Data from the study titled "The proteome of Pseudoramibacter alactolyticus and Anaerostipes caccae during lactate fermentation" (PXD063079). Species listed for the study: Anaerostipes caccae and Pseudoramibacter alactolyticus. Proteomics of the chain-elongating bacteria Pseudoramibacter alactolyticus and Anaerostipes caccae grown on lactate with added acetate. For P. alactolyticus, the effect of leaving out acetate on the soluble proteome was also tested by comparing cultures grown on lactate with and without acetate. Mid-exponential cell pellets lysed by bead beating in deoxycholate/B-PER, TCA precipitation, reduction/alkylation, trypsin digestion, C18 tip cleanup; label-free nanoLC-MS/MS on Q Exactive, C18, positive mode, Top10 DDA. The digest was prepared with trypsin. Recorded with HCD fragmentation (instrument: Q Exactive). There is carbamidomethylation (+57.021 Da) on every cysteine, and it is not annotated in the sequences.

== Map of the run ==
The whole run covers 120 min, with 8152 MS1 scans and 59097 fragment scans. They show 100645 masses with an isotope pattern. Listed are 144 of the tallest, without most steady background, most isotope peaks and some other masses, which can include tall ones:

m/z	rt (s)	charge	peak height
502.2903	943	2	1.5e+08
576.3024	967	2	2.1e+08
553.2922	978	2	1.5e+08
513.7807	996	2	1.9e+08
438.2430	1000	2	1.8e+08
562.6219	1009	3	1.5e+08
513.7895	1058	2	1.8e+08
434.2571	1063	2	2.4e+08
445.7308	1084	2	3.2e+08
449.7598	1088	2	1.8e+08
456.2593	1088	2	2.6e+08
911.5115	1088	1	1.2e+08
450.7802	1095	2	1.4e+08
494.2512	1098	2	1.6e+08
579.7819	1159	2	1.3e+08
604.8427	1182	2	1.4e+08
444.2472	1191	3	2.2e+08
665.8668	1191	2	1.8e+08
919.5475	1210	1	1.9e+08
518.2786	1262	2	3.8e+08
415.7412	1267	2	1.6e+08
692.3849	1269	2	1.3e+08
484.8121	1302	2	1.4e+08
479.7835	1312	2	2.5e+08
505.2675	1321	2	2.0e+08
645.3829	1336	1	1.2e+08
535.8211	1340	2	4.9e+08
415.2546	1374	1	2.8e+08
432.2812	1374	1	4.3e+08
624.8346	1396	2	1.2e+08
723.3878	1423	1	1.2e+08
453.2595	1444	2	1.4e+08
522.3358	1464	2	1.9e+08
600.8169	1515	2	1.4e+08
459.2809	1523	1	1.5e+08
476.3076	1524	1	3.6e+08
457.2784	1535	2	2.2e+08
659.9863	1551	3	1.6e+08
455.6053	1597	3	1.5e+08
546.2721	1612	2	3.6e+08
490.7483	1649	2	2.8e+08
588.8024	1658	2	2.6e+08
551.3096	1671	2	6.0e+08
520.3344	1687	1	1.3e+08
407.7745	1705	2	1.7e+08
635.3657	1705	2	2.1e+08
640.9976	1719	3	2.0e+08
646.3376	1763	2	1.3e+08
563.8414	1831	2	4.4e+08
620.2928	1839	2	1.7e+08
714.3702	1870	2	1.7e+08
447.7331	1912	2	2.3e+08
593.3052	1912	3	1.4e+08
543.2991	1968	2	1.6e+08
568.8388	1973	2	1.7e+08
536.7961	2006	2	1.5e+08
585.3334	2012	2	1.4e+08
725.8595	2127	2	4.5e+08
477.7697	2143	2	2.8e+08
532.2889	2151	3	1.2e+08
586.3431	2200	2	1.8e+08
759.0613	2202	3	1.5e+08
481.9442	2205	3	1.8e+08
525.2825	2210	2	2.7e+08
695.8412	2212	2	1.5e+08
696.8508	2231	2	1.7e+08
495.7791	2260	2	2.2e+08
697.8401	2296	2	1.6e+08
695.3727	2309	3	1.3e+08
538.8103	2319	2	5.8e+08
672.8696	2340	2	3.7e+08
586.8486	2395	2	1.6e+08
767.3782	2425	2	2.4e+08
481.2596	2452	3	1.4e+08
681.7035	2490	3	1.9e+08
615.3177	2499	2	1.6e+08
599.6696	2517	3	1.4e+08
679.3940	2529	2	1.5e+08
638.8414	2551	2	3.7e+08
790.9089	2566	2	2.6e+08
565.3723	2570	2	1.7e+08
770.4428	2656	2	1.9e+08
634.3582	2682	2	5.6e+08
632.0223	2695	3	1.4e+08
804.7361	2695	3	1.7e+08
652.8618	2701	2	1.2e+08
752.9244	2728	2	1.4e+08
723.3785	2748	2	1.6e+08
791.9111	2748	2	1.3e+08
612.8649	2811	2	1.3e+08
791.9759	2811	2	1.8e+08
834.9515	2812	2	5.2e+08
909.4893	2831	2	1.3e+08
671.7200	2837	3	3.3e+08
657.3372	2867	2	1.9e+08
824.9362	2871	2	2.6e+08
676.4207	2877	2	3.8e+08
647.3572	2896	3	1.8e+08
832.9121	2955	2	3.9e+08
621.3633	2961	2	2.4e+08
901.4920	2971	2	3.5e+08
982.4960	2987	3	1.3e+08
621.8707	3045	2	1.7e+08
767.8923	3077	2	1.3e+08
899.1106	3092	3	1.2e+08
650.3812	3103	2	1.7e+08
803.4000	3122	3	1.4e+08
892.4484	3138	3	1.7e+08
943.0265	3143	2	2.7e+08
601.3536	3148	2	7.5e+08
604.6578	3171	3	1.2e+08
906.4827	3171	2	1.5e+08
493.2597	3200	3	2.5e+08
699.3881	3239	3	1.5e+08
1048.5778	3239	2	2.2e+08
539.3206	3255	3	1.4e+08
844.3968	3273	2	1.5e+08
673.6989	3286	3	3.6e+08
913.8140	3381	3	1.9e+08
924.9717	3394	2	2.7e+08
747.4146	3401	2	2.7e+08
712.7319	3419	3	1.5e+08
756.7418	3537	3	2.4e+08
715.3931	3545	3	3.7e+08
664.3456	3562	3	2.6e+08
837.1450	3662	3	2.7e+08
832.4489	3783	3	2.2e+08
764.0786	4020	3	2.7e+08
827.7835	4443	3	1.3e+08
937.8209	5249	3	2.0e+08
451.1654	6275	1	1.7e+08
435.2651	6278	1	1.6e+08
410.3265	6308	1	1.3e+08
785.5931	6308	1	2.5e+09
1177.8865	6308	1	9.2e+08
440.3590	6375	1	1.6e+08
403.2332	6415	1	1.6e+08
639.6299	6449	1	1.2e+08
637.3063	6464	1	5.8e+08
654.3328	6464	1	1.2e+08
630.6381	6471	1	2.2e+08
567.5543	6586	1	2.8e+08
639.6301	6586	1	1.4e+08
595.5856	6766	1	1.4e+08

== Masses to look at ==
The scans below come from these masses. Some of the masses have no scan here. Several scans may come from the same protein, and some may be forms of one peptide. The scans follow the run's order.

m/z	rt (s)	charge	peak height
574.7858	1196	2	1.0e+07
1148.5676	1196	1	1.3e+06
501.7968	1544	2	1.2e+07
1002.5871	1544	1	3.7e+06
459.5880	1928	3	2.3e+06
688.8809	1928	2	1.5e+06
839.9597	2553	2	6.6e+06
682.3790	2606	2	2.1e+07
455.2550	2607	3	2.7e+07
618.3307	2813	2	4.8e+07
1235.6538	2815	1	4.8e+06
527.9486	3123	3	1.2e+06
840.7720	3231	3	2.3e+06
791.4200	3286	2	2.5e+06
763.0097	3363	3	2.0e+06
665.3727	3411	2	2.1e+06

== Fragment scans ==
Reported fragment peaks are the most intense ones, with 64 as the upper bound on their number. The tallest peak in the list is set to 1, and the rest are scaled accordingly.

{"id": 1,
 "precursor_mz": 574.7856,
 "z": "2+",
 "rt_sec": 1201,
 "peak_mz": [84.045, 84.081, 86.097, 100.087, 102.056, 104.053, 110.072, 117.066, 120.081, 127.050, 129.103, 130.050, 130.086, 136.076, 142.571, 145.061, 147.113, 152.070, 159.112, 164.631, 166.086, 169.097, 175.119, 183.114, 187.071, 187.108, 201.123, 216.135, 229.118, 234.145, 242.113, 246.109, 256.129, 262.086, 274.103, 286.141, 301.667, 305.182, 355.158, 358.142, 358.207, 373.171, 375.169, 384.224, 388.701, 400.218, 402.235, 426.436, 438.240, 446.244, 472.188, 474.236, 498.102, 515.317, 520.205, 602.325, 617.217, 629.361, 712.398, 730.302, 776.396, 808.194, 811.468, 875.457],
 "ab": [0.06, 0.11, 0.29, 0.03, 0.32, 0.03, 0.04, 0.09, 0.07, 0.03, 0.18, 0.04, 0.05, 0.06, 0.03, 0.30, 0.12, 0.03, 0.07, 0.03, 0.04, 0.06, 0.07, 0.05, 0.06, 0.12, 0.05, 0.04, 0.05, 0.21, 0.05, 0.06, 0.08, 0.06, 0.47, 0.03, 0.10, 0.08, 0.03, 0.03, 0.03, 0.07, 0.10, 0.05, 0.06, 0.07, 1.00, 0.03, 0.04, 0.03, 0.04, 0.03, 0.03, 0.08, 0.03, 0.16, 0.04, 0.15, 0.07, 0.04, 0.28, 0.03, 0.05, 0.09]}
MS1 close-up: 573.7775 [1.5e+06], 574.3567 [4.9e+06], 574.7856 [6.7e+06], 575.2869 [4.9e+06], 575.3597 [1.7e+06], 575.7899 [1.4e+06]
First choice: SGEVM(+15.99)NIPASK
Posterior probability: 99%
Protein: DNA-binding protein HU (hup, B0MEU3, Anaerostipes caccae)
Interpreted peaks:
mz,ion
84.045,E-H2O immonium
84.081,K-NH3 immonium
86.097,L/I immonium
102.056,E immonium
104.053,M immonium
117.066,a(2)
127.050,b(2)-H2O
129.103,y(1)-H2O
130.086,y(1)-NH3
145.061,b(2)
147.113,y(1)
169.097,int. PA
187.071,int. GE
201.123,int. EV-CO
216.135,y(2)-H2O
229.118,int. EV
234.145,y(2)
246.109,a(3)
256.129,int. PAS
262.086,int. M(+15.99)N
274.103,b(3)
286.141,int. GEV
305.182,y(3)
355.158,b(4)-H2O
373.171,b(4)
375.169,int. M(+15.99)NI
384.224,y(4)-H2O
388.701,y(7)++
402.235,y(4)
438.240,y(8)++
474.236,int. VM(+15.99)NI
515.317,y(5)
520.205,b(5)
617.217,b(6)-NH3
629.361,y(6)
712.398,y(7)-CH4SO
730.302,b(7)-NH3
776.396,y(7)
811.468,y(8)-CH4SO
875.457,y(8)

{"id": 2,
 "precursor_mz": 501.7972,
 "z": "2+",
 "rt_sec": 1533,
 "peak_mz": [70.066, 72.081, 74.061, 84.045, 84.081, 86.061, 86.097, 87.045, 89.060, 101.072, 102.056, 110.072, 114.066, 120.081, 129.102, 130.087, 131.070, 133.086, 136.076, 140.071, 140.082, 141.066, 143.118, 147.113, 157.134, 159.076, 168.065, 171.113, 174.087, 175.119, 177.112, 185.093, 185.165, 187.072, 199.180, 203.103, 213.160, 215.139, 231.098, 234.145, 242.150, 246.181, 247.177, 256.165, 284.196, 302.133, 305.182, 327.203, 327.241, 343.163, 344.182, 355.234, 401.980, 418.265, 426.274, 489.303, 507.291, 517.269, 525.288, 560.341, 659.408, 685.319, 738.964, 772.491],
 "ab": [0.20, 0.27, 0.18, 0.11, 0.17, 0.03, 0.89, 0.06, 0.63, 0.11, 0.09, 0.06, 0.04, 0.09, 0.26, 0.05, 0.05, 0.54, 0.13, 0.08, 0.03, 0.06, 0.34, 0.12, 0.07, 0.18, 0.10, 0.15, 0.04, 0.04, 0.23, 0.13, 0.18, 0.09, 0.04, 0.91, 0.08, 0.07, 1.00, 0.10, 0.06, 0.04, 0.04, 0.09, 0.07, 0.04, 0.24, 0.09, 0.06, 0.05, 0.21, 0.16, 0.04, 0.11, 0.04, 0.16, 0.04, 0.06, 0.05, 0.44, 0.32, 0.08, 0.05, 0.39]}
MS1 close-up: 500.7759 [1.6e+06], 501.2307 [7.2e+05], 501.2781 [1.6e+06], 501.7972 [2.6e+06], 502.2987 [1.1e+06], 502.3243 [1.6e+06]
First choice: TELVAAIASK
Posterior probability: 99%
Protein: DNA-binding protein HU (hup, B0MEU3, Anaerostipes caccae)
Interpreted peaks:
mz,ion
72.081,V immonium
74.061,a(1)
84.045,E-H2O immonium
84.081,K-NH3 immonium
86.097,L/I immonium
102.056,E immonium
129.102,y(1)-H2O
130.087,y(1)-NH3
141.066,int. AS-H2O
143.118,int. VA-CO
147.113,y(1)
159.076,int. AS
171.113,int. VA
185.165,int. LV-CO
203.103,a(2)
213.160,int. LV
231.098,b(2)
234.145,y(2)
242.150,int. VAA
256.165,int. AAI
284.196,int. LVA
305.182,y(3)
327.203,int. AAIA
344.182,b(3)
355.234,int. LVAA
418.265,y(4)
489.303,y(5)
560.341,y(6)
659.408,y(7)
772.491,y(8)

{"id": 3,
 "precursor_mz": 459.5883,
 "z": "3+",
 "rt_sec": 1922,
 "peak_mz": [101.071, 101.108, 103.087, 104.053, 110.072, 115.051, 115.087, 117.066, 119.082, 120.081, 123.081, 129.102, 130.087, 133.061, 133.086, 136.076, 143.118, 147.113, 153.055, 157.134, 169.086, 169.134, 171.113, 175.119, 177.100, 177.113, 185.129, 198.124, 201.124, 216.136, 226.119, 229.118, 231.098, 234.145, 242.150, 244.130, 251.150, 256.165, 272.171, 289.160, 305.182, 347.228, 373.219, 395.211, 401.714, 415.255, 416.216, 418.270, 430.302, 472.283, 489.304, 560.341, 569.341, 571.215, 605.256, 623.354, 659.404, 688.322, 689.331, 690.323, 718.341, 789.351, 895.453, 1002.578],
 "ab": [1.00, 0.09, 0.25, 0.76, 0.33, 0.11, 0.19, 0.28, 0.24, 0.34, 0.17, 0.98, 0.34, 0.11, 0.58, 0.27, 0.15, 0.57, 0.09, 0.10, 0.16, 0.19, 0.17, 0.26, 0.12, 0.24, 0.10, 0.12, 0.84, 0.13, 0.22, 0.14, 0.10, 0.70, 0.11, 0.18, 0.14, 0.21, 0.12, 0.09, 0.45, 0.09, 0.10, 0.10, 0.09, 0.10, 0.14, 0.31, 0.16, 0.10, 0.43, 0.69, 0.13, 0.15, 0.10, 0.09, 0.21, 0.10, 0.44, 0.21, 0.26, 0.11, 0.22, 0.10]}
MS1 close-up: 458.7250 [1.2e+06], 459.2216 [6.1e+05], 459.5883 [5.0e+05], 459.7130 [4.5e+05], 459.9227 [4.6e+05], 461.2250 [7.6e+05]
Against scan 2, the neutral mass is about 374.16 Da heavier. Recurring here: that scan's y(1), y(2), y(3), y(4), y(5), y(6) and y(7). Shifted by that mass: that scan's b(2) to 605.256 (b(5) here), b(3) to 718.341 (b(6) here).
First choice: MN(+0.98)KTELVAAIASK
Posterior probability: 98%
Protein: DNA-binding protein HU (hup, B0MEU3, Anaerostipes caccae)
Interpreted peaks:
mz,ion
101.108,K immonium
104.053,M immonium
129.102,y(1)-H2O
130.087,y(1)-NH3
147.113,y(1)
201.124,y(4)-NH3++
216.136,y(2)-H2O
234.145,y(2)
242.150,int. VAA
256.165,int. AAI
305.182,y(3)
418.270,y(4)
472.283,y(5)-NH3
489.304,y(5)
560.341,y(6)
605.256,b(5)
623.354,y(12)++
659.404,y(7)
718.341,b(6)
1002.578,y(10)

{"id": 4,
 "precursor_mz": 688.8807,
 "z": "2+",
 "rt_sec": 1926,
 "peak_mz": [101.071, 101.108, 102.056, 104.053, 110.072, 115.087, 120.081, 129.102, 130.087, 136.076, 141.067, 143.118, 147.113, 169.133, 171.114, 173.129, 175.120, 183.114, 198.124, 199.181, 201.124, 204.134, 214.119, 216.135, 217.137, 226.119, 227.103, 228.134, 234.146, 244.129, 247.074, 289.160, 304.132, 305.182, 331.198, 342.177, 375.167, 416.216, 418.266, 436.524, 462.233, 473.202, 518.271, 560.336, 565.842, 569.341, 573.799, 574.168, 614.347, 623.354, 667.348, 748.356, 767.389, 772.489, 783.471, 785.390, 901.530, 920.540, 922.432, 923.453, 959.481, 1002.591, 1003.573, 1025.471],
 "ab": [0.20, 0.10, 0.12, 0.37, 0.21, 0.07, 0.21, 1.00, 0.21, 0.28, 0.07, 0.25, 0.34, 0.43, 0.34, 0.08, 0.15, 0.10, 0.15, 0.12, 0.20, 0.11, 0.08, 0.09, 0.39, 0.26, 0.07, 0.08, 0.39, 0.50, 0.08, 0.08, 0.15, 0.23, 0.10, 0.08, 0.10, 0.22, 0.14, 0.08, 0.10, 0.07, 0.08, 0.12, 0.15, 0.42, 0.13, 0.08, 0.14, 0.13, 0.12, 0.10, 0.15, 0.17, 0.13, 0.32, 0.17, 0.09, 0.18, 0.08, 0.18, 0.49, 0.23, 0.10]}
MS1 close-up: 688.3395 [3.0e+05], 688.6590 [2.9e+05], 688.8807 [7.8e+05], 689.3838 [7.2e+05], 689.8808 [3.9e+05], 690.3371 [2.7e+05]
The same neutral mass as scan 3, in a different charge state and at about the same time. Recurring here: that scan's y(1), y(2), y(3), y(4), y(6), y(10) and y(12)++.
First choice: MN(+0.98)KTELVAAIASK
Posterior probability: 99%
Protein: DNA-binding protein HU (hup, B0MEU3, Anaerostipes caccae)
Interpreted peaks:
mz,ion
101.108,K immonium
102.056,E immonium
104.053,M immonium
129.102,y(1)-H2O
130.087,y(1)-NH3
147.113,y(1)
216.135,y(2)-H2O
234.146,y(2)
247.074,b(2)
305.182,y(3)
375.167,b(3)
418.266,y(4)
560.336,y(6)
565.842,y(11)++
614.347,y(12)-H2O++
623.354,y(12)++
772.489,y(8)
901.530,y(9)
959.481,b(9)
1002.591,y(10)

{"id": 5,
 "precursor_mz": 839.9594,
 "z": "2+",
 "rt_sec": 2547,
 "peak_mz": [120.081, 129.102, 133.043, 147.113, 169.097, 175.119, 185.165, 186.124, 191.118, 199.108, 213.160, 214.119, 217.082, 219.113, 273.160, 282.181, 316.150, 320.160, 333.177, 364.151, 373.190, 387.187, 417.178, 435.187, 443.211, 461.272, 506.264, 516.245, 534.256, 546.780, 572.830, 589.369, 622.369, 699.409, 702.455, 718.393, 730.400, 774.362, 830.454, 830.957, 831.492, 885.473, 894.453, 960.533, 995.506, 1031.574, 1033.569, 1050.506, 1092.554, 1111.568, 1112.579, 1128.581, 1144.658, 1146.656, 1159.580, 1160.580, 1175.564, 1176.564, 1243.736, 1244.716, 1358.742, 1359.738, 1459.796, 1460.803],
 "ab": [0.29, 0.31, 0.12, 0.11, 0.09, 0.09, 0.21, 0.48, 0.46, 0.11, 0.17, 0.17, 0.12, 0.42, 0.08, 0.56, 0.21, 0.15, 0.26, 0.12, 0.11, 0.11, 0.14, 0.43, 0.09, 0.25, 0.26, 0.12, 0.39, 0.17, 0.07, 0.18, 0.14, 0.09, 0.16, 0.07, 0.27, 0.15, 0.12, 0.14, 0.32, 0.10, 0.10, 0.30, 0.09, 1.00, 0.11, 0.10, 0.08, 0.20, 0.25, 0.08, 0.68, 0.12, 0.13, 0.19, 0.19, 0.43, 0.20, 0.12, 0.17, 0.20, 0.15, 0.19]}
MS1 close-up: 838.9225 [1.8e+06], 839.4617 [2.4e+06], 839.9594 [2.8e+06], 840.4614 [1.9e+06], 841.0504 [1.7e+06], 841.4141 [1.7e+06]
First choice: AFTDVIAEELKKGEK via the M+1 peak
Posterior probability: 99%
Protein: DNA-binding protein HU (hup, B0MEU3, Anaerostipes caccae)
Interpreted peaks:
mz,ion
120.081,F immonium
129.102,y(1)-H2O
147.113,y(1)
185.165,int. VI-CO
186.124,int. KG
191.118,a(2)
213.160,int. VI
217.082,int. TD
219.113,b(2)
316.150,y(3)-NH3
320.160,b(3)
333.177,y(3)
364.151,int. FTD
417.178,b(4)-H2O
435.187,b(4)
443.211,int. IAEE
461.272,y(4)
506.264,a(5)
516.245,b(5)-H2O
534.256,b(5)
572.830,y(10)++
589.369,y(5)
622.369,y(11)++
702.455,y(6)
730.400,y(13)++
830.454,prec-H2O++
830.957,prec-H2O++ 13C
831.492,y(7)
960.533,y(8)
1031.574,y(9)
1144.658,y(10)
1243.736,y(11)
1358.742,y(12)
1359.738,y(12) 13C
1459.796,y(13)
1460.803,y(13) 13C

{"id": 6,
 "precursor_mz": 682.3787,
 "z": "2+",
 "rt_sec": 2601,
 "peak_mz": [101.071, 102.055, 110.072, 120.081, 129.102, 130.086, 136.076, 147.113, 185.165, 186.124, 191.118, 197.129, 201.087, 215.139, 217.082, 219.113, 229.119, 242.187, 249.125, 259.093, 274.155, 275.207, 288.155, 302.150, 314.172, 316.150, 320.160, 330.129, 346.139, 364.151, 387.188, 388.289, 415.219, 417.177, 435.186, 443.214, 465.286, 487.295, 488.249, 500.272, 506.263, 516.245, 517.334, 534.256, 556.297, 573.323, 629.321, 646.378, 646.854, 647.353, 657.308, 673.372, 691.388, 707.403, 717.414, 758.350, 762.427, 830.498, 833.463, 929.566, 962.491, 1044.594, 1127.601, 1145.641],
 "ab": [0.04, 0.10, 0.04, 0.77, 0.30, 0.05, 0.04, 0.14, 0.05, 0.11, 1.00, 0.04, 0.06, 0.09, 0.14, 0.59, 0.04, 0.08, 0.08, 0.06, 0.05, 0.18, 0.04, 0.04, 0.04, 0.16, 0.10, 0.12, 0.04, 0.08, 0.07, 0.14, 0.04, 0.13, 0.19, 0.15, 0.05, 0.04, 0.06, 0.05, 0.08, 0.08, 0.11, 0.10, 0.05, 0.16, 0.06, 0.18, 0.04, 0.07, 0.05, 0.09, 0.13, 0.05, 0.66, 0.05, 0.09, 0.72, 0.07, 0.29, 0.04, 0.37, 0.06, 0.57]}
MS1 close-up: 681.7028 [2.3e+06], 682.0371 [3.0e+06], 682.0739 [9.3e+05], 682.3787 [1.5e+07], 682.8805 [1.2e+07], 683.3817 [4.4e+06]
First choice: AFTDVIAEELKK
Posterior probability: 99%
Protein: DNA-binding protein HU (hup, B0MEU3, Anaerostipes caccae)
Interpreted peaks:
mz,ion
102.055,E immonium
120.081,F immonium
129.102,y(1)-H2O
130.086,y(1)-NH3
147.113,y(1)
191.118,a(2)
201.087,int. AE
217.082,int. TD
219.113,b(2)
242.187,int. LK
249.125,int. FT
259.093,int. EE
275.207,y(2)
302.150,b(3)-H2O
314.172,int. IAE
316.150,int. TDV
320.160,b(3)
330.129,int. AEE
346.139,int. FTD-H2O
364.151,int. FTD
388.289,y(3)
417.177,b(4)-H2O
435.186,b(4)
443.214,int. IAEE
465.286,y(8)++
500.272,int. EELK
506.263,a(5)
516.245,b(5)-H2O
517.334,y(4)
534.256,b(5)
573.323,y(10)++
646.378,y(5)
646.854,y(11)++
647.353,y(11)++ 13C
673.372,prec-H2O++
717.414,y(6)
830.498,y(7)
929.566,y(8)
1044.594,y(9)
1145.641,y(10)
Another precursor seems to contribute: EIGKTPVQVEEAAGFVVNR, charge 3, m/z 681.70; its peaks: y(4) 487.295, y(6) 691.388, y(7) 762.427, y(8) 833.463

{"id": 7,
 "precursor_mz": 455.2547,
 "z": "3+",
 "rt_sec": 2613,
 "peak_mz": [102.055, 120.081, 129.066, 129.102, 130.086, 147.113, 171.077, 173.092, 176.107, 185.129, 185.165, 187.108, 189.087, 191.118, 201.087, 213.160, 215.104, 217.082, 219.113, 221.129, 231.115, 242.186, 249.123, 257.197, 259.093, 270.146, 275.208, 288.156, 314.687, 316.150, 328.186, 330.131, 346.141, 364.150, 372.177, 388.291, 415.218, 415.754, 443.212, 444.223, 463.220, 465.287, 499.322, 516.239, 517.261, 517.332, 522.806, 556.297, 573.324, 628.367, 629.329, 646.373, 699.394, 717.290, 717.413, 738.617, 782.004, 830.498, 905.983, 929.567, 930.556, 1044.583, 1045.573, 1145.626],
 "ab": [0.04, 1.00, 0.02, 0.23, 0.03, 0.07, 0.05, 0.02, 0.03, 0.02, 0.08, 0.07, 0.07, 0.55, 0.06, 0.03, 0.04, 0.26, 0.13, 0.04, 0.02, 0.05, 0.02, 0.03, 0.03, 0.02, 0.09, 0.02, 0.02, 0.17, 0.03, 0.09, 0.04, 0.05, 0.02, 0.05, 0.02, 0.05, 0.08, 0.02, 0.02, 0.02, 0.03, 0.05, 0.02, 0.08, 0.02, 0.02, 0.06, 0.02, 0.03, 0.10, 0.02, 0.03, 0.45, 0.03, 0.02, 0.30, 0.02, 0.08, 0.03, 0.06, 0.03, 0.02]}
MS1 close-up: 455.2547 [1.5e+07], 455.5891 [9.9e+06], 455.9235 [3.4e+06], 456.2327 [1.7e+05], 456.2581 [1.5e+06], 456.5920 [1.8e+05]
The same neutral mass as scan 6, at another charge and at about the same time. The peaks in common include that scan's y(4), y(5), y(6), y(7), y(8), y(8)++, y(9) and y(10)++.
First choice: AFTDVIAEELKK
Posterior probability: 99%
Protein: DNA-binding protein HU (hup, B0MEU3, Anaerostipes caccae)
Interpreted peaks:
mz,ion
102.055,E immonium
120.081,F immonium
129.102,y(1)-H2O
130.086,y(1)-NH3
147.113,y(1)
173.092,int. AE-CO
185.129,int. IA
185.165,int. VI-CO
187.108,int. DV-CO
189.087,int. TD-CO
191.118,a(2)
201.087,int. AE
213.160,int. VI
215.104,int. DV
217.082,int. TD
219.113,b(2)
221.129,int. FT-CO
242.186,int. LK
249.123,int. FT
257.197,y(2)-H2O
259.093,int. EE
275.208,y(2)
314.687,y(5)-H2O++
316.150,int. TDV
328.186,int. DVI
330.131,int. AEE
346.141,int. FTD-H2O
364.150,int. FTD
372.177,int. EEL
388.291,y(3)
415.754,y(7)++
443.212,int. IAEE
463.220,int. FTDV
465.287,y(8)++
499.322,y(4)-H2O
517.332,y(4)
573.324,y(10)++
628.367,y(5)-H2O
629.329,b(6)-H2O
646.373,y(5)
717.413,y(6)
830.498,y(7)
929.567,y(8)
1044.583,y(9)

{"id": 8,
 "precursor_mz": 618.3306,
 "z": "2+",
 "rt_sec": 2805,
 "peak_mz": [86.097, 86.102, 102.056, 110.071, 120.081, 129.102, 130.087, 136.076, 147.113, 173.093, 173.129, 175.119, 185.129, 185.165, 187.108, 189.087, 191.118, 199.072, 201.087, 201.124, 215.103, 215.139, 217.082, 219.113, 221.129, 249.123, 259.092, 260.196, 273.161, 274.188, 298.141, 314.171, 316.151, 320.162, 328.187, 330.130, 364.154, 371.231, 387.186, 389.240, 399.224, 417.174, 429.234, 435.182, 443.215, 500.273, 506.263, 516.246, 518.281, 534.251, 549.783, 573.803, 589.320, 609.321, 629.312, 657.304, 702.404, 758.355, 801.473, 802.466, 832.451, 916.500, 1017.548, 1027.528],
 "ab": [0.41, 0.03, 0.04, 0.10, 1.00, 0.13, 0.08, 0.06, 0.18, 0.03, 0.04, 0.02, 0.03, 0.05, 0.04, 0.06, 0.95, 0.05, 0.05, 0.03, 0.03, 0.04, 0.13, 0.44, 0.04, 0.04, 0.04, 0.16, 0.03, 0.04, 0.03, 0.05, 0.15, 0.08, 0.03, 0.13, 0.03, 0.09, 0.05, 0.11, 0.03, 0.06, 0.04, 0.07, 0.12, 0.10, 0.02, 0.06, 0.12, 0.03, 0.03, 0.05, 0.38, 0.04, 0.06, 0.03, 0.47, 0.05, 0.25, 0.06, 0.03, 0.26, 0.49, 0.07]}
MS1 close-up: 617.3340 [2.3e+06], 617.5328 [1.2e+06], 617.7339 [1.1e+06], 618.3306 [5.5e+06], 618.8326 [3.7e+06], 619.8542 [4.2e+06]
Relative to scan 7, this peptide measures about 128.10 Da lighter. The peaks in common include that scan's b(2) and y(1). Shifted by that mass: that scan's y(3) to 260.196 (y(2) here), y(4) to 389.240 (y(3) here), y(5) to 518.281 (y(4) here), y(6) to 589.320 (y(5) here), y(7) to 702.404 (y(6) here).
First choice: AFTDVIAEELK
Posterior probability: 99%
Protein: DNA-binding protein HU (hup, B0MEU3, Anaerostipes caccae)
Interpreted peaks:
mz,ion
86.097,L/I immonium
102.056,E immonium
120.081,F immonium
129.102,y(1)-H2O
130.087,y(1)-NH3
147.113,y(1)
173.093,int. AE-CO
185.129,int. IA
187.108,int. DV-CO
189.087,int. TD-CO
191.118,a(2)
199.072,int. TD-H2O
201.087,int. AE
215.103,int. DV
217.082,int. TD
219.113,b(2)
221.129,int. FT-CO
249.123,int. FT
259.092,int. EE
260.196,y(2)
298.141,int. TDV-H2O
314.171,int. IAE
316.151,int. TDV
320.162,b(3)
328.187,int. DVI
330.130,int. AEE
364.154,int. FTD
371.231,y(3)-H2O
389.240,y(3)
399.224,int. DVIA
417.174,b(4)-H2O
429.234,int. TDVI
443.215,int. IAEE
500.273,y(4)-H2O
506.263,a(5)
516.246,b(5)-H2O
518.281,y(4)
534.251,b(5)
573.803,y(10)-H2O++
589.320,y(5)
609.321,prec-H2O++
702.404,y(6)
801.473,y(7)
916.500,y(8)
1017.548,y(9)

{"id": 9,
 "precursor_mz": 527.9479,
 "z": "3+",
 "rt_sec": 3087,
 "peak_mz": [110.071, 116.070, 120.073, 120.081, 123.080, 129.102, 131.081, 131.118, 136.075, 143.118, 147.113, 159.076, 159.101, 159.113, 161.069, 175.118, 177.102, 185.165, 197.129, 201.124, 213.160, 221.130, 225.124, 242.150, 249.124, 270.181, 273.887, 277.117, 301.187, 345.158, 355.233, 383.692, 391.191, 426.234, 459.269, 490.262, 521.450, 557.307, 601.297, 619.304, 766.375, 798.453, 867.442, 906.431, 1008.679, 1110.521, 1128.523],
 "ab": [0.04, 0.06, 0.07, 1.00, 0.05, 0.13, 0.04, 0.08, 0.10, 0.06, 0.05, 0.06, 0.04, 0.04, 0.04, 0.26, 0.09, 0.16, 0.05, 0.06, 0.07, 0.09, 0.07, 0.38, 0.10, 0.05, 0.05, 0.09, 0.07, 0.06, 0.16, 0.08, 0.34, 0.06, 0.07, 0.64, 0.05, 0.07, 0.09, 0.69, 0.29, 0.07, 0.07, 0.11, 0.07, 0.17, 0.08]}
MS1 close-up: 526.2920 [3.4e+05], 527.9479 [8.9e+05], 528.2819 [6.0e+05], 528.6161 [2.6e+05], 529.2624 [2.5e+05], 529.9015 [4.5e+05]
First choice: IQLVGFGTFEVSER
Posterior probability: 99%
Protein: DNA-binding protein HU (hup, B0MEU3, Anaerostipes caccae)
Interpreted peaks:
mz,ion
120.081,F immonium
131.081,int. GT-CO
159.076,int. GT
175.118,y(1)
185.165,int. LV-CO
213.160,int. LV
221.130,int. TF-CO
225.124,b(2)-NH3
242.150,b(2)
249.124,int. TF
270.181,int. LVG
277.117,int. FE
355.233,b(3)
383.692,y(6)++
391.191,y(3)
490.262,y(4)
601.297,y(5)-H2O
619.304,y(5)
766.375,y(6)
798.453,b(8)-H2O
906.431,y(8)-H2O
1110.521,y(10)-H2O
1128.523,y(10)

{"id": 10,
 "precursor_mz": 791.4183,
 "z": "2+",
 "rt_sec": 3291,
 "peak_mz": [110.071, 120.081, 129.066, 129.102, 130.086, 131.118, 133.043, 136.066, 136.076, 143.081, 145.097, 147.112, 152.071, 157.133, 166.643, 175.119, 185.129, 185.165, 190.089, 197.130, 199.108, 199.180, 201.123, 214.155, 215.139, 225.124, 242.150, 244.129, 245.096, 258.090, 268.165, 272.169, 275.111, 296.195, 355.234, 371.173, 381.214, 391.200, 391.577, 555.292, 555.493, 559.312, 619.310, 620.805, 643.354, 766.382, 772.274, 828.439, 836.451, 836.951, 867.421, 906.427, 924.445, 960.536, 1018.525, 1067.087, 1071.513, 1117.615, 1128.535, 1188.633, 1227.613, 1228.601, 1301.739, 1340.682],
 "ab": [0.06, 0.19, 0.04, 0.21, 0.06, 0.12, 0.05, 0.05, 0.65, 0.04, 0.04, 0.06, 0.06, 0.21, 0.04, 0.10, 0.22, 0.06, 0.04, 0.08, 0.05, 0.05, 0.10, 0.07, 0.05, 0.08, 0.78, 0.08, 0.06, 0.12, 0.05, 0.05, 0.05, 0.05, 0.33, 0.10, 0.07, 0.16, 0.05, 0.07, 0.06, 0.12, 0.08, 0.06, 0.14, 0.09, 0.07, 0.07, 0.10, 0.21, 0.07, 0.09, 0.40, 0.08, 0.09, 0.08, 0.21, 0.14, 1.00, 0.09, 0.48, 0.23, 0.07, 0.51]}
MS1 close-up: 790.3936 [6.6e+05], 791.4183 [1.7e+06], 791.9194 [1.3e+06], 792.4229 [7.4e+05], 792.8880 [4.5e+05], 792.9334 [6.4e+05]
The same neutral mass as scan 9, in a different charge state, but 3 min later. The peaks in common include scan 9's b(2), b(3), y(1), y(3), y(5), y(6) and y(10).
First choice: IQLVGFGTFEVSER
Posterior probability: 99%
Protein: DNA-binding protein HU (hup, B0MEU3, Anaerostipes caccae)
Interpreted peaks:
mz,ion
120.081,F immonium
175.119,y(1)
214.155,a(2)
225.124,b(2)-NH3
242.150,b(2)
355.234,b(3)
391.200,y(3)
619.310,y(5)
766.382,y(6)
867.421,y(7)
906.427,y(8)-H2O
924.445,y(8)
1071.513,y(9)
1128.535,y(10)
1227.613,y(11)
1340.682,y(12)

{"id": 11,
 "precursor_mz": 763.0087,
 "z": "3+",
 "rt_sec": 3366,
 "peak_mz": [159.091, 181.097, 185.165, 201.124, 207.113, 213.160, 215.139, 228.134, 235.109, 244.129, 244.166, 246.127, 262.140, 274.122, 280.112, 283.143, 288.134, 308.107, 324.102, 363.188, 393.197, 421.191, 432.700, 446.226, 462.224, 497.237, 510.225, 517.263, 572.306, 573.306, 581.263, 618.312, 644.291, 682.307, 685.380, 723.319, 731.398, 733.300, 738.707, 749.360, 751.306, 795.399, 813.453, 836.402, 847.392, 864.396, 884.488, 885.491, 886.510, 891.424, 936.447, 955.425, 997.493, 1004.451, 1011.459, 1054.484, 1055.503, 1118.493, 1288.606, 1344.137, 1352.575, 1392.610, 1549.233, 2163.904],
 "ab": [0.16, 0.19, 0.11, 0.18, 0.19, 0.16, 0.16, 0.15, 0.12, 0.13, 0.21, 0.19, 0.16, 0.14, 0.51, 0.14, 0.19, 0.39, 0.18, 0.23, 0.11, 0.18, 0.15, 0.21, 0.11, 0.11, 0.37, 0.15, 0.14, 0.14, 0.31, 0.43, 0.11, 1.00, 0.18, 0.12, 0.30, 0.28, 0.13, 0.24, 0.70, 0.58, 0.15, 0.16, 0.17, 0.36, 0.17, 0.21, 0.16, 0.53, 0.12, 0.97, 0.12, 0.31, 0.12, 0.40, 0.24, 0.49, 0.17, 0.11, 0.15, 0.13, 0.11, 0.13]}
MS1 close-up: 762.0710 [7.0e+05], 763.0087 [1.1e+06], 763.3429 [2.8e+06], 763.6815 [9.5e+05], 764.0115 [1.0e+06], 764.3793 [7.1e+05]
First choice: unknown

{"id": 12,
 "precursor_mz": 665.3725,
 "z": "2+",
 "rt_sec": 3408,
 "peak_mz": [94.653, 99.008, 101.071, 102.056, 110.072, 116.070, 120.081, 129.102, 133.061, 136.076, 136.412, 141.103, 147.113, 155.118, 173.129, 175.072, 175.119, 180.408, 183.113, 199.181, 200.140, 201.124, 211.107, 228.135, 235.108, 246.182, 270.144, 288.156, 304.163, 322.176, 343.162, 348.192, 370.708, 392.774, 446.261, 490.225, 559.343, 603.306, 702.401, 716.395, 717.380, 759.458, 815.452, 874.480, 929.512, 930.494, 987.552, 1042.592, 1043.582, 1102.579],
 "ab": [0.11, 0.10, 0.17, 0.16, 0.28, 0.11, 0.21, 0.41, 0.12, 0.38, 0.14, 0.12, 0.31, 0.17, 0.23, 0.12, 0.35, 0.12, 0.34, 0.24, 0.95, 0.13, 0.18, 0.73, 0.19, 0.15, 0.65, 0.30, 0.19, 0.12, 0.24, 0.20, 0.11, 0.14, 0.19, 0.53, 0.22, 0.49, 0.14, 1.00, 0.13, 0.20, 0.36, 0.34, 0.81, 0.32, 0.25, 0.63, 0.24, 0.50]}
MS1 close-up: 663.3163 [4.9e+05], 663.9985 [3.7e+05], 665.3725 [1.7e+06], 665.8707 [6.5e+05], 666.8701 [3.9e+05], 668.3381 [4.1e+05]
First choice: SSILNVLLGEER
Posterior probability: 99%
Protein: tRNA modification GTPase MnmE (mnmE, B0MH45, Anaerostipes caccae)
Interpreted peaks:
mz,ion
102.056,E immonium
175.072,b(2)
175.119,y(1)
270.144,b(3)-H2O
288.156,b(3)
304.163,y(2)
490.225,y(4)
603.306,y(5)
716.395,y(6)
929.512,y(8)
1042.592,y(9)

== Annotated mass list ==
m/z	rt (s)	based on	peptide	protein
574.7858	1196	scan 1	SGEVM(+15.99)NIPASK	hup
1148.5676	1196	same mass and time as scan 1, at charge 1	SGEVM(+15.99)NIPASK	hup
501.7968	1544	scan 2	TELVAAIASK	hup
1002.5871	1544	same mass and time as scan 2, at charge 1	TELVAAIASK	hup
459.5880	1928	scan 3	MN(+0.98)KTELVAAIASK	hup
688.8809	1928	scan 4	MN(+0.98)KTELVAAIASK	hup
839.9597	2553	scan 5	AFTDVIAEELKKGEK via the M+1 peak	hup
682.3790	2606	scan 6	AFTDVIAEELKK	hup
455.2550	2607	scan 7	AFTDVIAEELKK	hup
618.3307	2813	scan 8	AFTDVIAEELK	hup
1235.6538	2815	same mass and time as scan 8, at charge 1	AFTDVIAEELK	hup
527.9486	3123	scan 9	IQLVGFGTFEVSER	hup
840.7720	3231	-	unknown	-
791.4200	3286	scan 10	IQLVGFGTFEVSER	hup
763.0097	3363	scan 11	unknown	-
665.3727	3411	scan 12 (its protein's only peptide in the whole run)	SSILNVLLGEER	mnmE (rests on one peptide)

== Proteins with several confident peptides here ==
- Scans 1, 2, 3, 4, 5, 6, 7, 8, 9 and 10: 7 peptides of DNA-binding protein HU (hup, B0MEU3, Anaerostipes caccae). These scans cover residues 1-13, 27-55 and 65-75 of its 92 residues.